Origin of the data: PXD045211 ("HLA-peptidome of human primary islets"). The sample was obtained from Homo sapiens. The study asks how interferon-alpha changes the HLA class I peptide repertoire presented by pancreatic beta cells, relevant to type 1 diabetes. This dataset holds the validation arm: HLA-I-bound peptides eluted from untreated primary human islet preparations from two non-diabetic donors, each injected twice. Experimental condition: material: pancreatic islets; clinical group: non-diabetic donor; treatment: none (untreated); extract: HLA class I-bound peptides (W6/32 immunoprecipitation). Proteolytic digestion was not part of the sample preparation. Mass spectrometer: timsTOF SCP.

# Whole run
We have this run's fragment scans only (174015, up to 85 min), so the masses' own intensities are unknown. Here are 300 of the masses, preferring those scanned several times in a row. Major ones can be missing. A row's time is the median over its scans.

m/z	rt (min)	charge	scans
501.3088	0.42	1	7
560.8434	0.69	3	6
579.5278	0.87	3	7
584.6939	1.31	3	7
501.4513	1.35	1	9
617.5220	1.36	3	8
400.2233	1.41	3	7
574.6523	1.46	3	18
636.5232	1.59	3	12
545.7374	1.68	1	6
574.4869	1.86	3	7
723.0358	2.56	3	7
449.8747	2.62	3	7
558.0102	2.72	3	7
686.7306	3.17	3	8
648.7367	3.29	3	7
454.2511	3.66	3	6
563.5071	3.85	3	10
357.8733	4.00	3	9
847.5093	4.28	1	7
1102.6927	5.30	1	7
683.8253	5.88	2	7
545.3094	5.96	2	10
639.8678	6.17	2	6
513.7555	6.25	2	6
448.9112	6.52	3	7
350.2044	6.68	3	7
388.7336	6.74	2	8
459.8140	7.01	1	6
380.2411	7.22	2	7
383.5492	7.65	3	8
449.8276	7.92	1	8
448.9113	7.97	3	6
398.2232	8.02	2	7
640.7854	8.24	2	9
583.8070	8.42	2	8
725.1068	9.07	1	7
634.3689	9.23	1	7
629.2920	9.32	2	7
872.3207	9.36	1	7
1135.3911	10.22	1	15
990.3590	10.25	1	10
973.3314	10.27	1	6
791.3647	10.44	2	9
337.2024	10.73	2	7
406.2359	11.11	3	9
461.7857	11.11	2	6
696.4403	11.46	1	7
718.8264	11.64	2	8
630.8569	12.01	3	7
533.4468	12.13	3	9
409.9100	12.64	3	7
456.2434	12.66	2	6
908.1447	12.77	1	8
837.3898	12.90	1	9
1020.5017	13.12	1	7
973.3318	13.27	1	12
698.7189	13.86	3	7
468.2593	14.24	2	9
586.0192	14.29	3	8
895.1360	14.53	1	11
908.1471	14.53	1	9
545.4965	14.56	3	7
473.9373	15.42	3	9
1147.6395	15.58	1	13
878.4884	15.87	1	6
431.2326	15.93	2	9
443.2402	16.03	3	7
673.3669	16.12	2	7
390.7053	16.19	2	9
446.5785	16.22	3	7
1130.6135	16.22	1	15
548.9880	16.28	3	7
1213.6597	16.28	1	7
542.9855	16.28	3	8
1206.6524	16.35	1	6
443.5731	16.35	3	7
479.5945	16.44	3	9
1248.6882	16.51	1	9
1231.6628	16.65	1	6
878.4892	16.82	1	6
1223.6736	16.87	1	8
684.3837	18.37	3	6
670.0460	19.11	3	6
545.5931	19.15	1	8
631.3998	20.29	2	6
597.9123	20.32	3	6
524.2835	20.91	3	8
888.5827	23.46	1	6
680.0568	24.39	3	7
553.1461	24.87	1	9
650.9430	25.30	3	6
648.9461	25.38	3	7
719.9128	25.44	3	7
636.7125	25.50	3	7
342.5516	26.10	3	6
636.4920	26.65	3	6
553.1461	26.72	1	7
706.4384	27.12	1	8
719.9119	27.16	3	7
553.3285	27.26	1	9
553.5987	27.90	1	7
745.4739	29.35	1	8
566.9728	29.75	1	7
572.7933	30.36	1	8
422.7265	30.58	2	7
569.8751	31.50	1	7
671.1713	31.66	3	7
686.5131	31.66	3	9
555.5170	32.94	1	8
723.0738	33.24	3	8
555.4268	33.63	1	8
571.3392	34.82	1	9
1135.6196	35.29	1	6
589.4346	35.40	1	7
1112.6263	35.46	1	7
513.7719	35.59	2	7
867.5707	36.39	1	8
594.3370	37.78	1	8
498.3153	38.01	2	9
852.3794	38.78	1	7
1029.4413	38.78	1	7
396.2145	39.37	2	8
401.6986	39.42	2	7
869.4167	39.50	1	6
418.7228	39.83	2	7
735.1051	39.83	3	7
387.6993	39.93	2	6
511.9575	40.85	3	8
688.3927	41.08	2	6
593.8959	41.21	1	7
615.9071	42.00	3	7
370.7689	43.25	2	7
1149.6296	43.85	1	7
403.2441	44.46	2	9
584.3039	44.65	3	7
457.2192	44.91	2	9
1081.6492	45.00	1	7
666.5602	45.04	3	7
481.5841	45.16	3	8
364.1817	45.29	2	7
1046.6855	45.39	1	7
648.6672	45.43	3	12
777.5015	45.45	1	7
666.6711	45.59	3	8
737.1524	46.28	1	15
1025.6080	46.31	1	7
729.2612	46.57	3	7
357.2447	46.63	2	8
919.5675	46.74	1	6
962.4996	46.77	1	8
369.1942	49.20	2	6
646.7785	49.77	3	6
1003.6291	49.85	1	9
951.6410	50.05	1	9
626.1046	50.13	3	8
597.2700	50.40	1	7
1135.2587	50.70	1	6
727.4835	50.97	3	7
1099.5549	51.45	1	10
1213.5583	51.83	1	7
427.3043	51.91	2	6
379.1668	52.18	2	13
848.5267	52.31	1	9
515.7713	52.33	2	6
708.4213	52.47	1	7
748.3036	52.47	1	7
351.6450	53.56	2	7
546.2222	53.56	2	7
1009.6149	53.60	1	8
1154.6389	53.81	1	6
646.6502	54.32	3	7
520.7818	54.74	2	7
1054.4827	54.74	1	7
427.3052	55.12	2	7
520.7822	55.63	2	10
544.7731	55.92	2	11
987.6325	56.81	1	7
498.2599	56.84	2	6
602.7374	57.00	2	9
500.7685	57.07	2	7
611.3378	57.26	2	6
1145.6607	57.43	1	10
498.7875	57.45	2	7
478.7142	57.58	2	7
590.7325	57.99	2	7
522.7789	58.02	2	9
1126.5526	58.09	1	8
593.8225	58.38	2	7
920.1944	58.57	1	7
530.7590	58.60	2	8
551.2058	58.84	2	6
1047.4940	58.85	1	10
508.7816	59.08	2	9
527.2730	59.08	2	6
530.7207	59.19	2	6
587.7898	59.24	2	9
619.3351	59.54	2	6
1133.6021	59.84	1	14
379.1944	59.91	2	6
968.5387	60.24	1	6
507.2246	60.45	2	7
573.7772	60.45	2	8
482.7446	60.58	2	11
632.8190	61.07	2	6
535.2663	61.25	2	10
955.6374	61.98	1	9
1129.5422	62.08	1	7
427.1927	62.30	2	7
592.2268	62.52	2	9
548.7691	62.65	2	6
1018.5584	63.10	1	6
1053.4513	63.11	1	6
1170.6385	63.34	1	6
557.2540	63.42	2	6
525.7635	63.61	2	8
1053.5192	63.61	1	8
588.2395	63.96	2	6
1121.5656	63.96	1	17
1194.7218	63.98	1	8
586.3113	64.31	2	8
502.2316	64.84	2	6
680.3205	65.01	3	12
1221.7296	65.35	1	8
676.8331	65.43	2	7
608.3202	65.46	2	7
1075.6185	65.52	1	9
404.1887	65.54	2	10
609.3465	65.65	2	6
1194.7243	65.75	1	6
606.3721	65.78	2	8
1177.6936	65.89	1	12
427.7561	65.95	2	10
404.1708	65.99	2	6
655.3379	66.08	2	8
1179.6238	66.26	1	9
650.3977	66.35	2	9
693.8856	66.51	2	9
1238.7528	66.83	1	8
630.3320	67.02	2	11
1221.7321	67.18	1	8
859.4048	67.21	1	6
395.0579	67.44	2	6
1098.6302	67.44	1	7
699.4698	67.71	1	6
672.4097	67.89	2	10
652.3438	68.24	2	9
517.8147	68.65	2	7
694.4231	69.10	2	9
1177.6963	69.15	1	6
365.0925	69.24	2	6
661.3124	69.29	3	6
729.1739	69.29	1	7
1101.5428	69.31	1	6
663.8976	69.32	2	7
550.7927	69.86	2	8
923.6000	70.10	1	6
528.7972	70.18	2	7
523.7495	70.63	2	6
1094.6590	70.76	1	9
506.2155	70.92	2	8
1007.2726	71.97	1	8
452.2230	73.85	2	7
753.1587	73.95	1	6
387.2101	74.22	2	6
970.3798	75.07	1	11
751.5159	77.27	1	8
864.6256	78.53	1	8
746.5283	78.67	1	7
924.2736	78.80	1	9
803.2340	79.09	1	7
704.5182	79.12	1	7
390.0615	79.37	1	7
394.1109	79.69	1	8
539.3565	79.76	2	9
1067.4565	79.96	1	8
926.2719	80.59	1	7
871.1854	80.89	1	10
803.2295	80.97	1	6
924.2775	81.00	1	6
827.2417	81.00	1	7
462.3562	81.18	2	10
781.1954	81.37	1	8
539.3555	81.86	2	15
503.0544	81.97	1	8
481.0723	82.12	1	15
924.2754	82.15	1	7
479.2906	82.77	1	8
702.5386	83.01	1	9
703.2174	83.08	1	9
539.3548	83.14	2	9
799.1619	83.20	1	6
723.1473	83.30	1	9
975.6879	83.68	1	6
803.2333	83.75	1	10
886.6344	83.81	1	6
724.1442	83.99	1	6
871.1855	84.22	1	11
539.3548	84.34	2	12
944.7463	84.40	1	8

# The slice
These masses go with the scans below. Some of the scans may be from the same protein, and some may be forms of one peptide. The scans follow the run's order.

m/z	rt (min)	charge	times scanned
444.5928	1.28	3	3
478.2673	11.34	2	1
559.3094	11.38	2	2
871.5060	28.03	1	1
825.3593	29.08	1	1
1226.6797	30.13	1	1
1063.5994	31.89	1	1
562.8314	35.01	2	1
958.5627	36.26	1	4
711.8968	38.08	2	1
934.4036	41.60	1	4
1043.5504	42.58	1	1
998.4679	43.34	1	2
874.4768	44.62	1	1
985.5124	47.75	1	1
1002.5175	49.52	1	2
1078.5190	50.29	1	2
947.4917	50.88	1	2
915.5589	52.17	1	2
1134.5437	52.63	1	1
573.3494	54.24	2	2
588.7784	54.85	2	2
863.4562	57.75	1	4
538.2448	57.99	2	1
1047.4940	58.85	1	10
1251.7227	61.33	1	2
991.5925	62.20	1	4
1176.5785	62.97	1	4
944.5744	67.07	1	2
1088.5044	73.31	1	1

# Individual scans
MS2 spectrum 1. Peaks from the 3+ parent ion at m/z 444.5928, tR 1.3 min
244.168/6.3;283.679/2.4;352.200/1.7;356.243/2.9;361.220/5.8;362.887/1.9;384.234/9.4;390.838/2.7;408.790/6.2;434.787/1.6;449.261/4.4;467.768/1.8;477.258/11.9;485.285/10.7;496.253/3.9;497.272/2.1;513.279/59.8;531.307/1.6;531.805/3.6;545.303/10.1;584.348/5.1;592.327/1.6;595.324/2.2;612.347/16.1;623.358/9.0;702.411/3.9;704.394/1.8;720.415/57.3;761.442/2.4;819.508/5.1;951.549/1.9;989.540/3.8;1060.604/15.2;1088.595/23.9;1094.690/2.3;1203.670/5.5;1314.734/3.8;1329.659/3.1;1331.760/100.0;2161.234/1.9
Peptide: RLNEVPKNHPK [99%]
Source protein: Serine/threonine-protein kinase N2 (PKN2, Q16513)
Peaks accounted for:
m/z 244.168: y2
m/z 623.358: y5
m/z 720.415: y6
m/z 819.508: y7
m/z 531.805: y9²⁺
m/z 384.234: b3
m/z 513.279: b4
m/z 612.347: b5
m/z 951.549: b8
m/z 1088.595: b9
m/z 477.258: y4-H2O
m/z 352.200: y6-NH3²⁺
m/z 496.253: b4-NH3
m/z 595.324: b5-NH3
m/z 467.768: b8-NH3²⁺
m/z 356.243: a3
m/z 485.285: a4
m/z 584.348: a5
m/z 1060.604: a9
m/z 1331.760: parent

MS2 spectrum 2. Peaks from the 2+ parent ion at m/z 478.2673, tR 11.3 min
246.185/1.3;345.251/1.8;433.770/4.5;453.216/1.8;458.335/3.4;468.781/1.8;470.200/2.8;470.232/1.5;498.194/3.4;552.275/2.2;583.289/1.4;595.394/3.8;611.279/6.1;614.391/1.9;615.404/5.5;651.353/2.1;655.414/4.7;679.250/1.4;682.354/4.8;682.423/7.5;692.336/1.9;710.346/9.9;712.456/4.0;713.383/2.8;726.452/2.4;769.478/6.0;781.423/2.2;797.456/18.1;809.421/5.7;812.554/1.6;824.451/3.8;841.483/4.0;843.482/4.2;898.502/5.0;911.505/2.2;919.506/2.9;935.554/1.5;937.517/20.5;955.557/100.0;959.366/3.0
Peptide: GTDSHLVVK [99%]
Source protein: Arf-GAP with Rho-GAP domain, ANK repeat and PH domain-containing protein 1 (ARAP1, Q96P48)
Peaks accounted for:
m/z 246.185: y2
m/z 345.251: y3
m/z 458.335: y4
m/z 595.394: y5
m/z 682.423: y6
m/z 797.456: y7
m/z 898.502: y8
m/z 498.194: b5
m/z 611.279: b6
m/z 710.346: b7
m/z 809.421: b8
m/z 692.336: b7-H2O
m/z 470.200: a5
m/z 583.289: a6
m/z 682.354: a7
m/z 781.423: a8
m/z 453.216: DSHL internal

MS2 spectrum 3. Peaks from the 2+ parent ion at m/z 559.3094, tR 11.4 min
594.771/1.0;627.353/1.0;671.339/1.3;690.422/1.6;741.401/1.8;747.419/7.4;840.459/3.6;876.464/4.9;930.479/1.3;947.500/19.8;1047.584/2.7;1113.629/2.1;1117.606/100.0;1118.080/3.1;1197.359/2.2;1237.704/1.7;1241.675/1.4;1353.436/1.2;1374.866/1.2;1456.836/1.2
Peptide: AVAEGAKNVMK [99%]
Source protein: Serine/threonine-protein kinase N2 (PKN2, Q16513)
Peaks accounted for:
m/z 747.419: y7
m/z 876.464: y8
m/z 947.500: y9
m/z 627.353: b7
m/z 741.401: b8
m/z 840.459: b9
m/z 930.479: y9-NH3
m/z 1117.606: parent

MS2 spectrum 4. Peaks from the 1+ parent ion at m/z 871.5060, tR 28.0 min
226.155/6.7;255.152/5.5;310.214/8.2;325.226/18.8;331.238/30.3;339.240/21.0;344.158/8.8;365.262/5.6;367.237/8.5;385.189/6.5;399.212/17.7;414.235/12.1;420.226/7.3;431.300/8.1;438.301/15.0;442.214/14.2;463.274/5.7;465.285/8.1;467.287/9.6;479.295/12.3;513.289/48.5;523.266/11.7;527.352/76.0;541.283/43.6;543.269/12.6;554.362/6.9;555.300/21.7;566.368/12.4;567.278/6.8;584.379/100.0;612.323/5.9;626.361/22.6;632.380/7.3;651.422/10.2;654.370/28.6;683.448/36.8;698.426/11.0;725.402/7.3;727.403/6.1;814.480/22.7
Peptide: GMVGPVIAK [99%]
Source protein: Sialin (SLC17A5, Q9NRA2)
Peaks accounted for:
m/z 331.238: y3
m/z 527.352: y5
m/z 584.379: y6
m/z 683.448: y7
m/z 814.480: y8
m/z 442.214: b5
m/z 541.283: b6
m/z 654.370: b7
m/z 725.402: b8
m/z 523.266: b6-H2O
m/z 513.289: a6
m/z 310.214: PVI internal
m/z 367.237: GPVI internal
m/z 385.189: MVGP internal

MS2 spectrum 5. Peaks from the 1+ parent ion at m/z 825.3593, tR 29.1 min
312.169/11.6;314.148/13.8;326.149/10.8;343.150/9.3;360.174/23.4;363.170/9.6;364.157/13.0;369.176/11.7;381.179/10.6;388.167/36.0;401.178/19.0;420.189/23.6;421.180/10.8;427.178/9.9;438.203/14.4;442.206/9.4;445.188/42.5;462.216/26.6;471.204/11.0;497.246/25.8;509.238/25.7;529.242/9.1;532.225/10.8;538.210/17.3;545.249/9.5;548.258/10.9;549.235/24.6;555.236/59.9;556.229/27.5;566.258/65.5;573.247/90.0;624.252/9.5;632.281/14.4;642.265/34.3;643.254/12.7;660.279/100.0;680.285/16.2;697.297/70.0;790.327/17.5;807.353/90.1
Peptide: GAMGAGQSF [99%]
Source protein: Zinc finger MIZ domain-containing protein 2 (ZMIZ2, Q8NF64)
Peaks accounted for:
m/z 381.179: y3
m/z 438.203: y4
m/z 509.238: y5
m/z 566.258: y6
m/z 697.297: y7
m/z 388.167: b5
m/z 445.188: b6
m/z 573.247: b7
m/z 660.279: b8
m/z 363.170: y3-H2O
m/z 420.189: y4-H2O
m/z 549.235: y6-NH3
m/z 427.178: b6-H2O
m/z 555.236: b7-H2O
m/z 642.265: b8-H2O
m/z 643.254: b8-NH3
m/z 360.174: a5
m/z 545.249: a7
m/z 632.281: a8
m/z 807.353: parent-H2O
m/z 314.148: GAGQ internal

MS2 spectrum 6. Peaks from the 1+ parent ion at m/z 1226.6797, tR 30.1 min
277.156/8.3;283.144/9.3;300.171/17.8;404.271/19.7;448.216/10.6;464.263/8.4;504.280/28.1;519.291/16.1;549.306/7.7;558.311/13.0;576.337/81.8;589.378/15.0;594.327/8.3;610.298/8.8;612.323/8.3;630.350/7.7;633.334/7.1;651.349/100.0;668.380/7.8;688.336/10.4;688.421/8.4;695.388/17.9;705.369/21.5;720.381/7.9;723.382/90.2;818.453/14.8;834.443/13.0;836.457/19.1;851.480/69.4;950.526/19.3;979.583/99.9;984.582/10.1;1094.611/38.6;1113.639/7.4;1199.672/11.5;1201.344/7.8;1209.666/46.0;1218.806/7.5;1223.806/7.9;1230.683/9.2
Peptide: YINGKFKKDN [90%]
Source protein: Cytochrome b-c1 complex subunit 10 (UQCR11, O14957)
Peaks accounted for:
m/z 504.280: y4
m/z 651.349: y5
m/z 836.457: y7
m/z 950.526: y8
m/z 277.156: b2
m/z 448.216: b4
m/z 576.337: b5
m/z 723.382: b6
m/z 851.480: b7
m/z 979.583: b8
m/z 1094.611: b9
m/z 633.334: y5-H2O
m/z 818.453: y7-H2O
m/z 558.311: b5-H2O
m/z 705.369: b6-H2O
m/z 834.443: b7-NH3
m/z 695.388: a6
m/z 1209.666: parent-NH3
m/z 300.171: NGK internal
m/z 404.271: KFK internal
m/z 519.291: FKKD internal

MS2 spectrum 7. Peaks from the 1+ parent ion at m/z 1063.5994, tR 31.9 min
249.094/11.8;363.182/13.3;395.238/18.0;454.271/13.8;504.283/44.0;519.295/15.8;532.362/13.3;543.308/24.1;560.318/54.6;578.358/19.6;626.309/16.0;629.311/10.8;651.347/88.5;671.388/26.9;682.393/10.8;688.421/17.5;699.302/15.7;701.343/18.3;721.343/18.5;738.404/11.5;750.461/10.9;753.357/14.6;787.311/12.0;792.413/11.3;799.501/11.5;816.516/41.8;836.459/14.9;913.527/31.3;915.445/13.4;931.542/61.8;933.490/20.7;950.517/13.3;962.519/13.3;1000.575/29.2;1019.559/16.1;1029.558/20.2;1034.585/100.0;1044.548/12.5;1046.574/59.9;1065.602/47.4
Against scan 6, the neutral mass is about 163.08 Da lighter. Recurring here: scan 6's y4, y5, y7 and y8. Shifted by that mass: that scan's b8 to 816.516 (b7 here), b9 to 931.542 (b8 here).
Peptide: INGKFKKDN [99%]
Source protein: Cytochrome b-c1 complex subunit 10 (UQCR11, O14957)
Peaks accounted for:
m/z 504.283: y4
m/z 651.347: y5
m/z 836.459: y7
m/z 950.517: y8
m/z 560.318: b5
m/z 688.421: b6
m/z 816.516: b7
m/z 931.542: b8
m/z 933.490: y8-NH3
m/z 395.238: b4-H2O
m/z 543.308: b5-NH3
m/z 671.388: b6-NH3
m/z 799.501: b7-NH3
m/z 913.527: b8-H2O
m/z 1046.574: parent-NH3
m/z 519.295: FKKD internal
m/z 532.362: KFKK internal

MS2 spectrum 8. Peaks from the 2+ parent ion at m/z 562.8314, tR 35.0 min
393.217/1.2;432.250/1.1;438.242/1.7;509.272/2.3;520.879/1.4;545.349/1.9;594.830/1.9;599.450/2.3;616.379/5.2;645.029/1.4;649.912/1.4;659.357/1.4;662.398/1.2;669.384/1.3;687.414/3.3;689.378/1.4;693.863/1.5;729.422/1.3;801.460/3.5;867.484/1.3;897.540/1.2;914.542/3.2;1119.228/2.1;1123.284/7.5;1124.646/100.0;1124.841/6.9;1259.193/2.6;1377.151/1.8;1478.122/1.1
Peptide: [Gln->pyro-Glu]-QVLNAALREK [90%]
Source protein: Protein phosphatase 1 regulatory subunit 35 (PPP1R35, Q8TAP8)
Peaks accounted for:
m/z 545.349: y4
m/z 616.379: y5
m/z 687.414: y6
m/z 801.460: y7
m/z 914.542: y8
m/z 438.242: b4
m/z 509.272: b5
m/z 1124.646: parent

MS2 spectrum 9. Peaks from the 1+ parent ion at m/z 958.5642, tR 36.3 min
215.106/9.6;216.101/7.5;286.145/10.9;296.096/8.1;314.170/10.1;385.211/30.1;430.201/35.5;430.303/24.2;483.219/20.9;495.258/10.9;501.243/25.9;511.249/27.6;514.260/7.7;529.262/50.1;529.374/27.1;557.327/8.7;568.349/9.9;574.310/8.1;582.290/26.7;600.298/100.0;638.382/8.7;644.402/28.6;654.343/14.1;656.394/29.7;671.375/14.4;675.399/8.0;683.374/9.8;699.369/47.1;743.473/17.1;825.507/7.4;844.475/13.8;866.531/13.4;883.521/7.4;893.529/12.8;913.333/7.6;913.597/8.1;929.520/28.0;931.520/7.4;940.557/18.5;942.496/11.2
Peptide: SQVDVAVKI [99%]
Source protein: Mismatch repair endonuclease PMS2 (PMS2, P54278)
Peaks accounted for:
m/z 430.303: y4
m/z 529.374: y5
m/z 644.402: y6
m/z 743.473: y7
m/z 216.101: b2
m/z 430.201: b4
m/z 529.262: b5
m/z 600.298: b6
m/z 699.369: b7
m/z 511.249: b5-H2O
m/z 582.290: b6-H2O
m/z 671.375: a7
m/z 940.557: parent-H2O
m/z 215.106: VD internal
m/z 286.145: DVA internal
m/z 314.170: VDV internal
m/z 385.211: VDVA internal

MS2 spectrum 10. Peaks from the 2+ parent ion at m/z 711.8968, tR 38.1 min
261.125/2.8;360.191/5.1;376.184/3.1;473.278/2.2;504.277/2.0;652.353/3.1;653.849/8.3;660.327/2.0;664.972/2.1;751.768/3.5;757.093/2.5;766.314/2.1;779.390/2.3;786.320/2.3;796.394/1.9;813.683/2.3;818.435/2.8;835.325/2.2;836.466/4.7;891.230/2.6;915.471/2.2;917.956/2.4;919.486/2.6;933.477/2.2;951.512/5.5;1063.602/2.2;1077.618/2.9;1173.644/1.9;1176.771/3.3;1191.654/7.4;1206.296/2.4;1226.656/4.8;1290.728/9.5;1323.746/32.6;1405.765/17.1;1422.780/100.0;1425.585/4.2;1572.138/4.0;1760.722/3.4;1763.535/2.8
Relative to scan 6, this peptide measures about 196.11 Da heavier. The peaks in common include that scan's y4 and y7. Shifted by that mass: scan 6's b9 to 1290.728 (b11 here).
Peptide: VPYINGKFKKDN [99%]
Source protein: Cytochrome b-c1 complex subunit 10 (UQCR11, O14957)
Peaks accounted for:
m/z 376.184: y3
m/z 504.277: y4
m/z 836.466: y7
m/z 1063.602: y9
m/z 1226.656: y10
m/z 360.191: b3
m/z 473.278: b4
m/z 1290.728: b11
m/z 933.477: y8-NH3
m/z 653.849: y11-NH3²⁺
m/z 1422.780: parent

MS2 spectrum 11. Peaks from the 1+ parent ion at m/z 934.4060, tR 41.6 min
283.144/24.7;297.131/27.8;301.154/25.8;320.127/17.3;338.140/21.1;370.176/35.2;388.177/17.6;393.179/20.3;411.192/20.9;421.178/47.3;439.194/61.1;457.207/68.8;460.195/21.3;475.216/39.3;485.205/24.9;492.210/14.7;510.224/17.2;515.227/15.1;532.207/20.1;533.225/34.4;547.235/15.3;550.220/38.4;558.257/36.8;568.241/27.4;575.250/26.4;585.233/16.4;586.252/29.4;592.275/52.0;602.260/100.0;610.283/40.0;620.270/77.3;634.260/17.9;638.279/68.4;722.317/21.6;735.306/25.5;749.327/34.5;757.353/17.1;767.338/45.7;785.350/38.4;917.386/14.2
Peptide: AQTSSYFM [99%]
Source protein: Lithostathine-1-alpha (REG1A, P05451)
Peaks accounted for:
m/z 297.131: y2
m/z 460.195: y3
m/z 547.235: y4
m/z 634.260: y5
m/z 735.306: y6
m/z 301.154: b3
m/z 388.177: b4
m/z 475.216: b5
m/z 638.279: b6
m/z 785.350: b7
m/z 370.176: b4-H2O
m/z 457.207: b5-H2O
m/z 620.270: b6-H2O
m/z 767.338: b7-H2O
m/z 610.283: a6
m/z 757.353: a7
m/z 917.386: parent-NH3
m/z 320.127: SSY-H2O internal
m/z 338.140: SSY internal
m/z 485.205: SSYF internal

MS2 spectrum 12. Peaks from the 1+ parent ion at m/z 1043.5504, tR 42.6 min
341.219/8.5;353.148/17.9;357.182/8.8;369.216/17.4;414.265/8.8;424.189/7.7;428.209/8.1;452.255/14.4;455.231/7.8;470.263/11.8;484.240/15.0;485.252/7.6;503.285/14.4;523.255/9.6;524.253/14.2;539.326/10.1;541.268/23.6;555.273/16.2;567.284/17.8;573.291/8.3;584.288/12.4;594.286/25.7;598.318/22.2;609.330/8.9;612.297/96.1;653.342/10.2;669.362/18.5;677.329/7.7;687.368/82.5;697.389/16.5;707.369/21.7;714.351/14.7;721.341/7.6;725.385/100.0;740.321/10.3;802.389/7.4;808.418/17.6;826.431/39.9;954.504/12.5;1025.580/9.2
Peptide: GLADPSALTQA [99%]
Source protein: ATPase WRNIP1 (WRNIP1, Q96S55)
Peaks accounted for:
m/z 503.285: y5
m/z 687.368: y7
m/z 802.389: y8
m/z 357.182: b4
m/z 541.268: b6
m/z 612.297: b7
m/z 725.385: b8
m/z 826.431: b9
m/z 954.504: b10
m/z 573.291: y6-NH3
m/z 669.362: y7-H2O
m/z 523.255: b6-H2O
m/z 594.286: b7-H2O
m/z 707.369: b8-H2O
m/z 808.418: b9-H2O
m/z 697.389: a8
m/z 369.216: PSAL internal
m/z 470.263: PSALT internal
m/z 598.318: PSALTQ internal

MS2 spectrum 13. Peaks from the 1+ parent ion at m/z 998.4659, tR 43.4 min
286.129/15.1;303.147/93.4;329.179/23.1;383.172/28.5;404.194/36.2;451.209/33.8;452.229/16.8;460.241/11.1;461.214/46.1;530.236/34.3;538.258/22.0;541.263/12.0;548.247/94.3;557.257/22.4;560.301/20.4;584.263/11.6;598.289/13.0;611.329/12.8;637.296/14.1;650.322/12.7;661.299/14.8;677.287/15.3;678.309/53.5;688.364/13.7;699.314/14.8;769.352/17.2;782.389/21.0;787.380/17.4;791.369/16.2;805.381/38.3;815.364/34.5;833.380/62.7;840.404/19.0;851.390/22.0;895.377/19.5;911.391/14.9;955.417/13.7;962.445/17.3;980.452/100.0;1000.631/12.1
Peptide: [Gln->pyro-Glu]-QPLESGTHF [99%]
Source protein: Eukaryotic translation initiation factor 4 gamma 2 (EIF4G2, P78344)
Peaks accounted for:
m/z 303.147: y2
m/z 404.194: y3
m/z 461.214: y4
m/z 548.247: y5
m/z 677.287: y6
m/z 538.258: b5
m/z 833.380: b8
m/z 530.236: y5-H2O
m/z 678.309: b7-H2O
m/z 815.364: b8-H2O
m/z 805.381: a8
m/z 980.452: parent-H2O
m/z 383.172: SGTH internal

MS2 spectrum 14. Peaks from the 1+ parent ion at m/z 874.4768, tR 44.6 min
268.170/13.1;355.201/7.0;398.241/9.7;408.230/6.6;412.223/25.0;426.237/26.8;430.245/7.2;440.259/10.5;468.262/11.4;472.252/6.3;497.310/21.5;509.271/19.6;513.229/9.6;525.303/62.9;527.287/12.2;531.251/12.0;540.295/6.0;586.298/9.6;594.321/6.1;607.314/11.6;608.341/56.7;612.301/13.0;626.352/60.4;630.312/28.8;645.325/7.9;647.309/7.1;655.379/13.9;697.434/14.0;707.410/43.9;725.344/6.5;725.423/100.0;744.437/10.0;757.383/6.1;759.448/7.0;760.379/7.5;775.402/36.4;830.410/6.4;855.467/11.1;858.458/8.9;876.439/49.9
Peptide: VPASGLTVM [99%]
Source protein: Pyridoxal-dependent decarboxylase domain-containing protein 1 (PDXDC1, Q6P996) (or a close relative)
Peaks accounted for:
m/z 607.314: y6
m/z 775.402: y8
m/z 268.170: b3
m/z 355.201: b4
m/z 412.223: b5
m/z 525.303: b6
m/z 626.352: b7
m/z 725.423: b8
m/z 757.383: y8-H2O
m/z 608.341: b7-H2O
m/z 707.410: b8-H2O
m/z 497.310: a6
m/z 697.434: a8
m/z 426.237: PASGL internal
m/z 527.287: PASGLT internal

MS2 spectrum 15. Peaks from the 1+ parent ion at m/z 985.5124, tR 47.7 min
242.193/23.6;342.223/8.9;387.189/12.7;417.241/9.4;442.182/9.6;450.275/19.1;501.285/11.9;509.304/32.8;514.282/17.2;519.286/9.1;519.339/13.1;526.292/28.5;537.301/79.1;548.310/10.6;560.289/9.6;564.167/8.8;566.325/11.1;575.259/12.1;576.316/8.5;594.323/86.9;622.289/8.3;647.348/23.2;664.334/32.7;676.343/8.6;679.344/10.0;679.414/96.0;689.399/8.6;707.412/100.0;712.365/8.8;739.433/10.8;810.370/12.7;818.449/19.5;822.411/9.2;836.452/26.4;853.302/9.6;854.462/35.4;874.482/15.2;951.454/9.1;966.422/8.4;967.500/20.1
Peptide: [Gln->pyro-Glu]-QPLKSGIEM [99%]
Source protein: Peroxisome biogenesis factor 2 (PEX2, P28328)
Peaks accounted for:
m/z 664.334: y6
m/z 874.482: y8
m/z 450.275: b4
m/z 537.301: b5
m/z 594.323: b6
m/z 707.412: b7
m/z 836.452: b8
m/z 519.286: b5-H2O
m/z 576.316: b6-H2O
m/z 689.399: b7-H2O
m/z 818.449: b8-H2O
m/z 509.304: a5
m/z 566.325: a6
m/z 679.414: a7
m/z 967.500: parent-H2O
m/z 387.189: SGIE internal

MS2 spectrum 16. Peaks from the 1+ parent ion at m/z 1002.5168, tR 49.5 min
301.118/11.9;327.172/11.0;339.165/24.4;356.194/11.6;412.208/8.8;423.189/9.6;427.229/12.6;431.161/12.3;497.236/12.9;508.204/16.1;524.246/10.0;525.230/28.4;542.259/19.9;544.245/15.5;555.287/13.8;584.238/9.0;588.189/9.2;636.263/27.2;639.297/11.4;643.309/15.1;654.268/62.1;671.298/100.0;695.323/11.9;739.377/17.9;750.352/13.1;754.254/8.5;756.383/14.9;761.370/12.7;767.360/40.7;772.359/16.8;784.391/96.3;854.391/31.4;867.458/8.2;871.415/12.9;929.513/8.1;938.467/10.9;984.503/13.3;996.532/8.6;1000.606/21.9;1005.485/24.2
Peptide: QLNADEISL [99%]
Source protein: Eukaryotic translation initiation factor 4 gamma 2 (EIF4G2, P78344)
Peaks accounted for:
m/z 761.370: y7
m/z 356.194: b3
m/z 427.229: b4
m/z 542.259: b5
m/z 671.298: b6
m/z 784.391: b7
m/z 871.415: b8
m/z 524.246: b5-H2O
m/z 525.230: b5-NH3
m/z 654.268: b6-NH3
m/z 767.360: b7-NH3
m/z 854.391: b8-NH3
m/z 643.309: a6
m/z 756.383: a7
m/z 984.503: parent-H2O
m/z 301.118: NAD internal

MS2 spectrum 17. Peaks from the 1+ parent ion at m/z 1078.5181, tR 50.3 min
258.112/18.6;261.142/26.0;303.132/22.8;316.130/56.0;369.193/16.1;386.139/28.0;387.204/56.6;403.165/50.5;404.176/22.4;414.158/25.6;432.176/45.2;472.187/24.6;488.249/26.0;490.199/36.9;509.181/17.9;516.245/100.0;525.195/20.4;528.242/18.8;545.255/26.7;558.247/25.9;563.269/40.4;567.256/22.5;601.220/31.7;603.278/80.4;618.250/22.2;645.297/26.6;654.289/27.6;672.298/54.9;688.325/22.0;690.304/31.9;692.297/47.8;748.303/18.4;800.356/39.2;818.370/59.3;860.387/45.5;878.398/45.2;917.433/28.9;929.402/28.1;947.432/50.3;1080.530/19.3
Peptide: SLWESSQEL [99%]
Source protein: Cohesin subunit SA-1 (STAG1, Q8WVM7)
Peaks accounted for:
m/z 261.142: y2
m/z 563.269: y5
m/z 692.297: y6
m/z 878.398: y7
m/z 387.204: b3
m/z 516.245: b4
m/z 603.278: b5
m/z 690.304: b6
m/z 818.370: b7
m/z 947.432: b8
m/z 545.255: y5-H2O
m/z 860.387: y7-H2O
m/z 672.298: b6-H2O
m/z 800.356: b7-H2O
m/z 929.402: b8-H2O
m/z 488.249: a4
m/z 258.112: QE internal
m/z 303.132: SSQ internal
m/z 316.130: WE internal
m/z 403.165: WES internal
m/z 432.176: ESSQ internal
m/z 490.199: WESS internal

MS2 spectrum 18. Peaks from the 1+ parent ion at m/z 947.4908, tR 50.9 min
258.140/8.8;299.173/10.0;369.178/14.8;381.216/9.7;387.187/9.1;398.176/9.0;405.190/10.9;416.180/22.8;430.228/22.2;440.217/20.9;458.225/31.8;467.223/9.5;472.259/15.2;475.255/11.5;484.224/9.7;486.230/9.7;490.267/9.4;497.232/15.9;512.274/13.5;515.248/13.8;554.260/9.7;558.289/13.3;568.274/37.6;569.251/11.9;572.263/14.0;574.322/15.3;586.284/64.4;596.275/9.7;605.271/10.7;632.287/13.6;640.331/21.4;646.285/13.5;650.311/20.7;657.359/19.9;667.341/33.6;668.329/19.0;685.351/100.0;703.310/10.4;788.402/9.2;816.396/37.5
Peptide: EEKAQVML [75%]; alternatively GLSEAQVML [15%]
Peaks accounted for under the best match:
m/z 490.267: y4
m/z 387.187: b3
m/z 458.225: b4
m/z 586.284: b5
m/z 685.351: b6
m/z 816.396: b7
m/z 472.259: y4-H2O
m/z 440.217: b4-H2O
m/z 568.274: b5-H2O
m/z 569.251: b5-NH3
m/z 667.341: b6-H2O
m/z 668.329: b6-NH3
m/z 430.228: a4
m/z 558.289: a5
m/z 657.359: a6
m/z 788.402: a7
m/z 258.140: EK internal
m/z 299.173: AQV internal

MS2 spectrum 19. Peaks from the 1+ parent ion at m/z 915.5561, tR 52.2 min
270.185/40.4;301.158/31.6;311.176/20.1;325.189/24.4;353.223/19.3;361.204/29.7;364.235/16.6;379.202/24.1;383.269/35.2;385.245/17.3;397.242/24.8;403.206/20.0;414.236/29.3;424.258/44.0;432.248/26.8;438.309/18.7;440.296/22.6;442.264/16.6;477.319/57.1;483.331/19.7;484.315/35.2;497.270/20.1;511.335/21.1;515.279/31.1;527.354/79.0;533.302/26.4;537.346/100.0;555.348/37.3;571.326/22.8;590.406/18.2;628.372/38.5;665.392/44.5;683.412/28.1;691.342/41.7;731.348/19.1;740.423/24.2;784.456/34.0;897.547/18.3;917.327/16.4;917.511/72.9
Peptide: GVLLTAQTI [95%]
Source protein: Protein 4.1 (EPB41, P11171)
Peaks accounted for:
m/z 361.204: y3
m/z 432.248: y4
m/z 533.302: y5
m/z 270.185: b3
m/z 383.269: b4
m/z 484.315: b5
m/z 555.348: b6
m/z 683.412: b7
m/z 784.456: b8
m/z 414.236: y4-H2O
m/z 515.279: y5-H2O
m/z 628.372: y6-H2O
m/z 537.346: b6-H2O
m/z 665.392: b7-H2O
m/z 527.354: a6
m/z 897.547: parent-H2O

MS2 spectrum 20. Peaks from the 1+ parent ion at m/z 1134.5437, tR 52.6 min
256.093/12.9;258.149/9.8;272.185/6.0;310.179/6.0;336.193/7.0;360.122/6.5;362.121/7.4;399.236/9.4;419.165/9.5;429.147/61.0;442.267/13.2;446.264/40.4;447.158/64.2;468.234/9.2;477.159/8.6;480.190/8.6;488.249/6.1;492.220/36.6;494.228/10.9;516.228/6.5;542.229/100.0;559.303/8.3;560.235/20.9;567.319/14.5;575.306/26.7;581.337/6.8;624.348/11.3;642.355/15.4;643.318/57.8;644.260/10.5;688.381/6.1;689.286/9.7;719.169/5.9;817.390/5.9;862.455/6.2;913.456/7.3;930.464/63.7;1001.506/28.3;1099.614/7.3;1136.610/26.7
Peptide: [Acetyl]-MDASLEKIAD [99%]
Source protein: Pyridoxal-dependent decarboxylase domain-containing protein 1 (PDXDC1, Q6P996) (or a close relative)
Peaks accounted for:
m/z 446.264: y4
m/z 575.306: y5
m/z 688.381: y6
m/z 360.122: b3
m/z 447.158: b4
m/z 560.235: b5
m/z 689.286: b6
m/z 817.390: b7
m/z 930.464: b8
m/z 1001.506: b9
m/z 542.229: b5-H2O
m/z 419.165: a4
m/z 258.149: EK internal
m/z 442.267: EKIA internal

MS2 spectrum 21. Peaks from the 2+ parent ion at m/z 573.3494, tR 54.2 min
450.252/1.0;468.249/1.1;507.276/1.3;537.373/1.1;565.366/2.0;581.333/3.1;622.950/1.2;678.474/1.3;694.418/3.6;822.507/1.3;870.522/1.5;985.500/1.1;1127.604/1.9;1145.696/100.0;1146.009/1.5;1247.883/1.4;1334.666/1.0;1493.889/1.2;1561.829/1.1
Peptide: [Gln->pyro-Glu]-QVLKIIASYK [90%]
Source protein: YTH domain-containing family protein 2 (YTHDF2, Q9Y5A9)
Peaks accounted for:
m/z 468.249: y4
m/z 581.333: y5
m/z 694.418: y6
m/z 822.507: y7
m/z 565.366: b5
m/z 678.474: b6
m/z 450.252: y4-H2O
m/z 537.373: a5
m/z 1145.696: parent

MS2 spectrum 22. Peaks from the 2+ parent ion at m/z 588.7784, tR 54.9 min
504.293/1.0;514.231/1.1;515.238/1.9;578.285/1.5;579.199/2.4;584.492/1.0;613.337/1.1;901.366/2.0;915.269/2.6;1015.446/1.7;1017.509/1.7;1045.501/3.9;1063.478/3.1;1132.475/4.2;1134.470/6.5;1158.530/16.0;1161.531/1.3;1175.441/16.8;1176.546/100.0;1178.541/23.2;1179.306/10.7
Peptide: no confident match

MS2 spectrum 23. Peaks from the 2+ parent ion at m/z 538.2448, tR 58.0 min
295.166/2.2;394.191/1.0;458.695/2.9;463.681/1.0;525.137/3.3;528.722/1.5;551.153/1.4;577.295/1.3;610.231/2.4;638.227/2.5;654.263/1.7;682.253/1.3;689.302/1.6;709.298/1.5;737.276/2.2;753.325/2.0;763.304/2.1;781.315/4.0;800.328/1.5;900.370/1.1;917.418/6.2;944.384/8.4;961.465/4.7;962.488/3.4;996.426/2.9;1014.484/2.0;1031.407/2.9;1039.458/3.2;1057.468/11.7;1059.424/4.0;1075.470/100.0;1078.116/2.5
Peptide: no reliable match

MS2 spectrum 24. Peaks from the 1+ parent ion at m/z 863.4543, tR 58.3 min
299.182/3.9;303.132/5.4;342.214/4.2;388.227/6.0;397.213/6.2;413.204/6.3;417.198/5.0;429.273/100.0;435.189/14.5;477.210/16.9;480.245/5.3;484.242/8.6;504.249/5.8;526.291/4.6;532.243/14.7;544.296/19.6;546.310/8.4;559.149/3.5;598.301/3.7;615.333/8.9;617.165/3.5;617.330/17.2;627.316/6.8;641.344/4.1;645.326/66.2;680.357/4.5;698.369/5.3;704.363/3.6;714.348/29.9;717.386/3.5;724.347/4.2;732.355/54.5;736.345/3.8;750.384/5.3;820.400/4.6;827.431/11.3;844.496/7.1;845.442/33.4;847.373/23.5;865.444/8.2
Peptide: FTADPLSL [99%]
Source protein: Arf-GAP with Rho-GAP domain, ANK repeat and PH domain-containing protein 1 (ARAP1, Q96P48)
Peaks accounted for:
m/z 429.273: y4
m/z 544.296: y5
m/z 615.333: y6
m/z 435.189: b4
m/z 532.243: b5
m/z 645.326: b6
m/z 732.355: b7
m/z 526.291: y5-H2O
m/z 698.369: y7-H2O
m/z 627.316: b6-H2O
m/z 714.348: b7-H2O
m/z 504.249: a5
m/z 617.330: a6
m/z 704.363: a7
m/z 845.442: parent-H2O
m/z 397.213: ADPL internal
m/z 413.204: DPLS internal

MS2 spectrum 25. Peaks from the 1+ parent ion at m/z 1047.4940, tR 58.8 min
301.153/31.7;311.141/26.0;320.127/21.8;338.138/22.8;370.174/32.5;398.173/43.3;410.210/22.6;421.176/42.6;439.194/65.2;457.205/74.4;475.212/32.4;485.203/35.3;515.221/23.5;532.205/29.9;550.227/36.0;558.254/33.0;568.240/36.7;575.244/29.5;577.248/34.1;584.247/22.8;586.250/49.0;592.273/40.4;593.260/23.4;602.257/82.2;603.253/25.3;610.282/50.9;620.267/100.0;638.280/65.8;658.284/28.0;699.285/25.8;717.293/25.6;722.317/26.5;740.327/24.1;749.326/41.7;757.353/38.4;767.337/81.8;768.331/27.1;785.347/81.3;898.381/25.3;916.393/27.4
Relative to scan 11, this peptide measures about 113.09 Da heavier. Shared peaks include that scan's b3, b5, b6 and b7. Shifted by that mass: scan 11's y2 to 410.210 (y3 here).
Peptide: AQTSSYFML [99%]
Source protein: Lithostathine-1-alpha (REG1A, P05451)
Peaks accounted for:
m/z 410.210: y3
m/z 301.153: b3
m/z 475.212: b5
m/z 638.280: b6
m/z 785.347: b7
m/z 916.393: b8
m/z 370.174: b4-H2O
m/z 457.205: b5-H2O
m/z 620.267: b6-H2O
m/z 767.337: b7-H2O
m/z 768.331: b7-NH3
m/z 898.381: b8-H2O
m/z 610.282: a6
m/z 757.353: a7
m/z 320.127: SSY-H2O internal
m/z 338.138: SSY internal
m/z 398.173: SYF internal
m/z 485.203: SSYF internal

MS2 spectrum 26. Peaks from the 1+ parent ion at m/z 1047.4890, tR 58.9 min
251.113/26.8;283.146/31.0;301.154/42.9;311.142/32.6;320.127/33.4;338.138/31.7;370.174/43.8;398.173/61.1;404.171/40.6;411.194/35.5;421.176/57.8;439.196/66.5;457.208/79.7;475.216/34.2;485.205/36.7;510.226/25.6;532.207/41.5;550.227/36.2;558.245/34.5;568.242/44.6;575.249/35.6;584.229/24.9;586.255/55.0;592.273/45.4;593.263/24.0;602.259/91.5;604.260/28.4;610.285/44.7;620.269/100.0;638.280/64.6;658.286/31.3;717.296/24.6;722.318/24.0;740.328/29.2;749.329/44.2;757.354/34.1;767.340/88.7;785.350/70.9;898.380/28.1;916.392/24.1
Same precursor as scan 25 and at about the same time. Shared peaks include that scan's b3, b5, b6, b7 and b8.
Peptide: AQTSSYFML [99%]
Source protein: Lithostathine-1-alpha (REG1A, P05451)
Peaks accounted for:
m/z 301.154: b3
m/z 475.216: b5
m/z 638.280: b6
m/z 785.350: b7
m/z 916.392: b8
m/z 370.174: b4-H2O
m/z 457.208: b5-H2O
m/z 620.269: b6-H2O
m/z 767.340: b7-H2O
m/z 898.380: b8-H2O
m/z 610.285: a6
m/z 757.354: a7
m/z 320.127: SSY-H2O internal
m/z 338.138: SSY internal
m/z 398.173: SYF internal
m/z 485.205: SSYF internal

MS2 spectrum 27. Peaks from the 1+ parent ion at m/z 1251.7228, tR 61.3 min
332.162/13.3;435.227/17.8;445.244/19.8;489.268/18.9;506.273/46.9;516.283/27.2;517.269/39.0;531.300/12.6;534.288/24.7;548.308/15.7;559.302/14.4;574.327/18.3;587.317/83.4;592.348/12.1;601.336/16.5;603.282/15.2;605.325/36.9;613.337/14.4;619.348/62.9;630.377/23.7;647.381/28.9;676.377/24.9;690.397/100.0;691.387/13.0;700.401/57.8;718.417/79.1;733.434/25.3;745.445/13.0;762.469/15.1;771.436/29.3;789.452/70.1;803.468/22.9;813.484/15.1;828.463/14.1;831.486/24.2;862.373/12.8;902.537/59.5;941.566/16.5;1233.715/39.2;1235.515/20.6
Peptide: YASVIALLGITM [85%]; alternatively GYSLIIVIRSM [5%]
Source protein: Sodium/glucose cotransporter 2 (SLC5A2, P31639)
Peaks accounted for under the best match:
m/z 647.381: y6
m/z 534.288: b5
m/z 605.325: b6
m/z 718.417: b7
m/z 831.486: b8
m/z 587.317: b6-H2O
m/z 700.401: b7-H2O
m/z 813.484: b8-H2O
m/z 1233.715: parent-H2O

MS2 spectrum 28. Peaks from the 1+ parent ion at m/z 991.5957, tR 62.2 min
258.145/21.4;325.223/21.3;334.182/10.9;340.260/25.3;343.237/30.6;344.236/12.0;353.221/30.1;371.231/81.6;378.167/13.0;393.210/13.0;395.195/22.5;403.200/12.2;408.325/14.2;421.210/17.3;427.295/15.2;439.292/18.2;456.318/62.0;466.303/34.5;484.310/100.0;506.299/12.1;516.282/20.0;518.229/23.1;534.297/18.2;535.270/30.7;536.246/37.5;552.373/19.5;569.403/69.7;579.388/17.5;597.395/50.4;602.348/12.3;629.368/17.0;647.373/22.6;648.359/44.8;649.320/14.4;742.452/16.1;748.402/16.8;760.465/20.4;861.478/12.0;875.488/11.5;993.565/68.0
Peptide: ILLSGIYNV [99%]
Source protein: PH domain leucine-rich repeat-containing protein phosphatase 2 (PHLPP2, Q6ZVD8)
Peaks accounted for:
m/z 395.195: y3
m/z 340.260: b3
m/z 427.295: b4
m/z 484.310: b5
m/z 597.395: b6
m/z 760.465: b7
m/z 748.402: y7-NH3
m/z 861.478: y8-NH3
m/z 466.303: b5-H2O
m/z 579.388: b6-H2O
m/z 742.452: b7-H2O
m/z 456.318: a5
m/z 569.403: a6
m/z 258.145: LSG internal
m/z 334.182: GIY internal
m/z 371.231: LLSG internal
m/z 421.210: SGIY internal

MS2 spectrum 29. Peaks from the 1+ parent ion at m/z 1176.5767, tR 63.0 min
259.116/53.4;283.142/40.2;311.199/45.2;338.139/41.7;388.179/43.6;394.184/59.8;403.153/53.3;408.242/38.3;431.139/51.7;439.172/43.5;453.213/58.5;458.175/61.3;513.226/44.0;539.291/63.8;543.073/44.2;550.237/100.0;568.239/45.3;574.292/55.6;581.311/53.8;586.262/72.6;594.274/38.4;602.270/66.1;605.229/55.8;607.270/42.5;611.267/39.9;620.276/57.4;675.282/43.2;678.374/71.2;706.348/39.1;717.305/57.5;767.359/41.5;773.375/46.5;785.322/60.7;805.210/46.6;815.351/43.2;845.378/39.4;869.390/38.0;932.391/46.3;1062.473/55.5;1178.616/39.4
Peptide: AQTSSYFM[Oxidation]LI [90%]
Source protein: Lithostathine-1-alpha (REG1A, P05451)
Peaks accounted for:
m/z 539.291: y4
m/z 388.179: b4
m/z 785.322: b7
m/z 932.391: b8
m/z 458.175: b5-NH3
m/z 620.276: b6-H2O
m/z 767.359: b7-H2O

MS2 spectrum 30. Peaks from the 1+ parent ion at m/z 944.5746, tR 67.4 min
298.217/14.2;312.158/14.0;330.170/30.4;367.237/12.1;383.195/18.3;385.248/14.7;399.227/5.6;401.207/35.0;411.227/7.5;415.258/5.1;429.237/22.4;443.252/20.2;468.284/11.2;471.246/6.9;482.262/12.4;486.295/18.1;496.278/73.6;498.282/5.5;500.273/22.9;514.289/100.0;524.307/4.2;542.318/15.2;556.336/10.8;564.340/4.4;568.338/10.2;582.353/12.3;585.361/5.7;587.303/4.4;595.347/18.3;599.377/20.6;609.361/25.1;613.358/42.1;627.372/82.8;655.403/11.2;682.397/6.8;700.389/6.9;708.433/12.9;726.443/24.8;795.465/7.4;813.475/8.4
Peptide: AIISELVSI [98%]
Source protein: Eukaryotic translation initiation factor 4 gamma 2 (EIF4G2, P78344)
Peaks accounted for:
m/z 298.217: b3
m/z 385.248: b4
m/z 514.289: b5
m/z 627.372: b6
m/z 726.443: b7
m/z 813.475: b8
m/z 542.318: y5-H2O
m/z 367.237: b4-H2O
m/z 496.278: b5-H2O
m/z 609.361: b6-H2O
m/z 708.433: b7-H2O
m/z 795.465: b8-H2O
m/z 486.295: a5
m/z 599.377: a6
m/z 312.158: ISE-H2O internal
m/z 330.170: ISE internal
m/z 429.237: SELV internal
m/z 443.252: IISE internal

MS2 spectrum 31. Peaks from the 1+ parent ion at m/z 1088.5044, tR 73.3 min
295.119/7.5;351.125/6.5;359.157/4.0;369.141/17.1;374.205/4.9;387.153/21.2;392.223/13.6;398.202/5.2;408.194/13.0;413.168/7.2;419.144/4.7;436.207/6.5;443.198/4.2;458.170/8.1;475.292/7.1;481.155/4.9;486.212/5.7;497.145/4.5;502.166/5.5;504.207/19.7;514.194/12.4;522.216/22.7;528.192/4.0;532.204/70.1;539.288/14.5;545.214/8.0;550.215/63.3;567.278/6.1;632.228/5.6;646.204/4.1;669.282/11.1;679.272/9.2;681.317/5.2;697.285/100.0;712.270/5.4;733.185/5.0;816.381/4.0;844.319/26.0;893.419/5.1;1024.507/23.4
Peptide: [Gln->pyro-Glu]-QTSSYFM[Oxidation]LI [99%]
Source protein: Lithostathine-1-alpha (REG1A, P05451)
Peaks accounted for:
m/z 392.223: y3
m/z 539.288: y4
m/z 387.153: b4
m/z 550.215: b5
m/z 697.285: b6
m/z 844.319: b7
m/z 475.292: y4-CH4SO
m/z 369.141: b4-H2O
m/z 532.204: b5-H2O
m/z 679.272: b6-H2O
m/z 359.157: a4
m/z 522.216: a5
m/z 669.282: a6
m/z 1024.507: parent-CH4SO
m/z 408.194: FM[Oxidation]L internal
m/z 458.170: YFM[Oxidation] internal
m/z 545.214: SYFM[Oxidation] internal

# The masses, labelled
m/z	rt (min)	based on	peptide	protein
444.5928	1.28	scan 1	RLNEVPKNHPK	PKN2
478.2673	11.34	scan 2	GTDSHLVVK	ARAP1
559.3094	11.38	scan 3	AVAEGAKNVMK	PKN2
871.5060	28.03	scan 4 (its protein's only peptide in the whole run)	GMVGPVIAK	SLC17A5 (rests on one peptide)
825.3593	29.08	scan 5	GAMGAGQSF	ZMIZ2
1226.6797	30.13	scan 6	YINGKFKKDN	UQCR11
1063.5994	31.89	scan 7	INGKFKKDN	UQCR11
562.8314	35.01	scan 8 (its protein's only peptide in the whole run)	[Gln->pyro-Glu]-QVLNAALREK	PPP1R35 (rests on one peptide)
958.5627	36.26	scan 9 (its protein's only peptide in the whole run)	SQVDVAVKI	PMS2 (rests on one peptide)
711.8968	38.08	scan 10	VPYINGKFKKDN	UQCR11
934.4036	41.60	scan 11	AQTSSYFM	REG1A
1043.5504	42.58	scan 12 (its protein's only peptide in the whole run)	GLADPSALTQA	WRNIP1 (rests on one peptide)
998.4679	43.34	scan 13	[Gln->pyro-Glu]-QPLESGTHF	EIF4G2
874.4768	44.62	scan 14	VPASGLTVM	PDXDC1 (or a close relative)
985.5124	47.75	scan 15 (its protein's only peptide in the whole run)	[Gln->pyro-Glu]-QPLKSGIEM	PEX2 (rests on one peptide)
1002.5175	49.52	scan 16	QLNADEISL	EIF4G2
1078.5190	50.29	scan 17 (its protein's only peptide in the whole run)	SLWESSQEL	STAG1 (rests on one peptide)
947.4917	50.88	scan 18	EEKAQVML (uncertain)	-
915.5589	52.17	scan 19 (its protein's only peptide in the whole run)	GVLLTAQTI	EPB41 (rests on one peptide)
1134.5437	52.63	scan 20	[Acetyl]-MDASLEKIAD	PDXDC1 (or a close relative)
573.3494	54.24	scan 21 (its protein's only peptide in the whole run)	[Gln->pyro-Glu]-QVLKIIASYK	YTHDF2 (rests on one peptide)
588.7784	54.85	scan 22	unknown	-
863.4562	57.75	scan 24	FTADPLSL	ARAP1
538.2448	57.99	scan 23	unknown	-
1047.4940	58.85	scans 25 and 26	AQTSSYFML	REG1A
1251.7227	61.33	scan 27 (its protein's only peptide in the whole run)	YASVIALLGITM	SLC5A2 (rests on one peptide)
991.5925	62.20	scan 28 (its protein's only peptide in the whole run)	ILLSGIYNV	PHLPP2 (rests on one peptide)
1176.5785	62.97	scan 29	AQTSSYFM[Oxidation]LI	REG1A
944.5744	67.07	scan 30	AIISELVSI	EIF4G2
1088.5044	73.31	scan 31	[Gln->pyro-Glu]-QTSSYFM[Oxidation]LI	REG1A

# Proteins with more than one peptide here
- Scans 1 and 3: 2 peptides of Serine/threonine-protein kinase N2 (PKN2, Q16513). These scans cover residues 231-241 and 278-288 of its 984 residues.
- Scans 2 and 24: 2 peptides of Arf-GAP with Rho-GAP domain, ANK repeat and PH domain-containing protein 1 (ARAP1, Q96P48). These scans cover residues 1249-1257 and 1439-1446 of its 1450 residues.
- Scans 6, 7 and 10: 3 peptides of Cytochrome b-c1 complex subunit 10 (UQCR11, O14957). These scans cover residues 45-56 of its 56 residues.
- Scans 11, 25, 26, 29 and 31: 4 peptides of Lithostathine-1-alpha (REG1A, P05451). These scans cover residues 2-11 of its 166 residues.
- Scans 13, 16 and 30: 3 peptides of Eukaryotic translation initiation factor 4 gamma 2 (EIF4G2, P78344). These scans cover residues 466-474, 650-658 and 663-671 of its 907 residues.
- Scans 14 and 20: 2 peptides of Pyridoxal-dependent decarboxylase domain-containing protein 1 (PDXDC1, Q6P996). These scans cover residues 1-10 and 440-448 of its 788 residues. Each could also come from a close relative.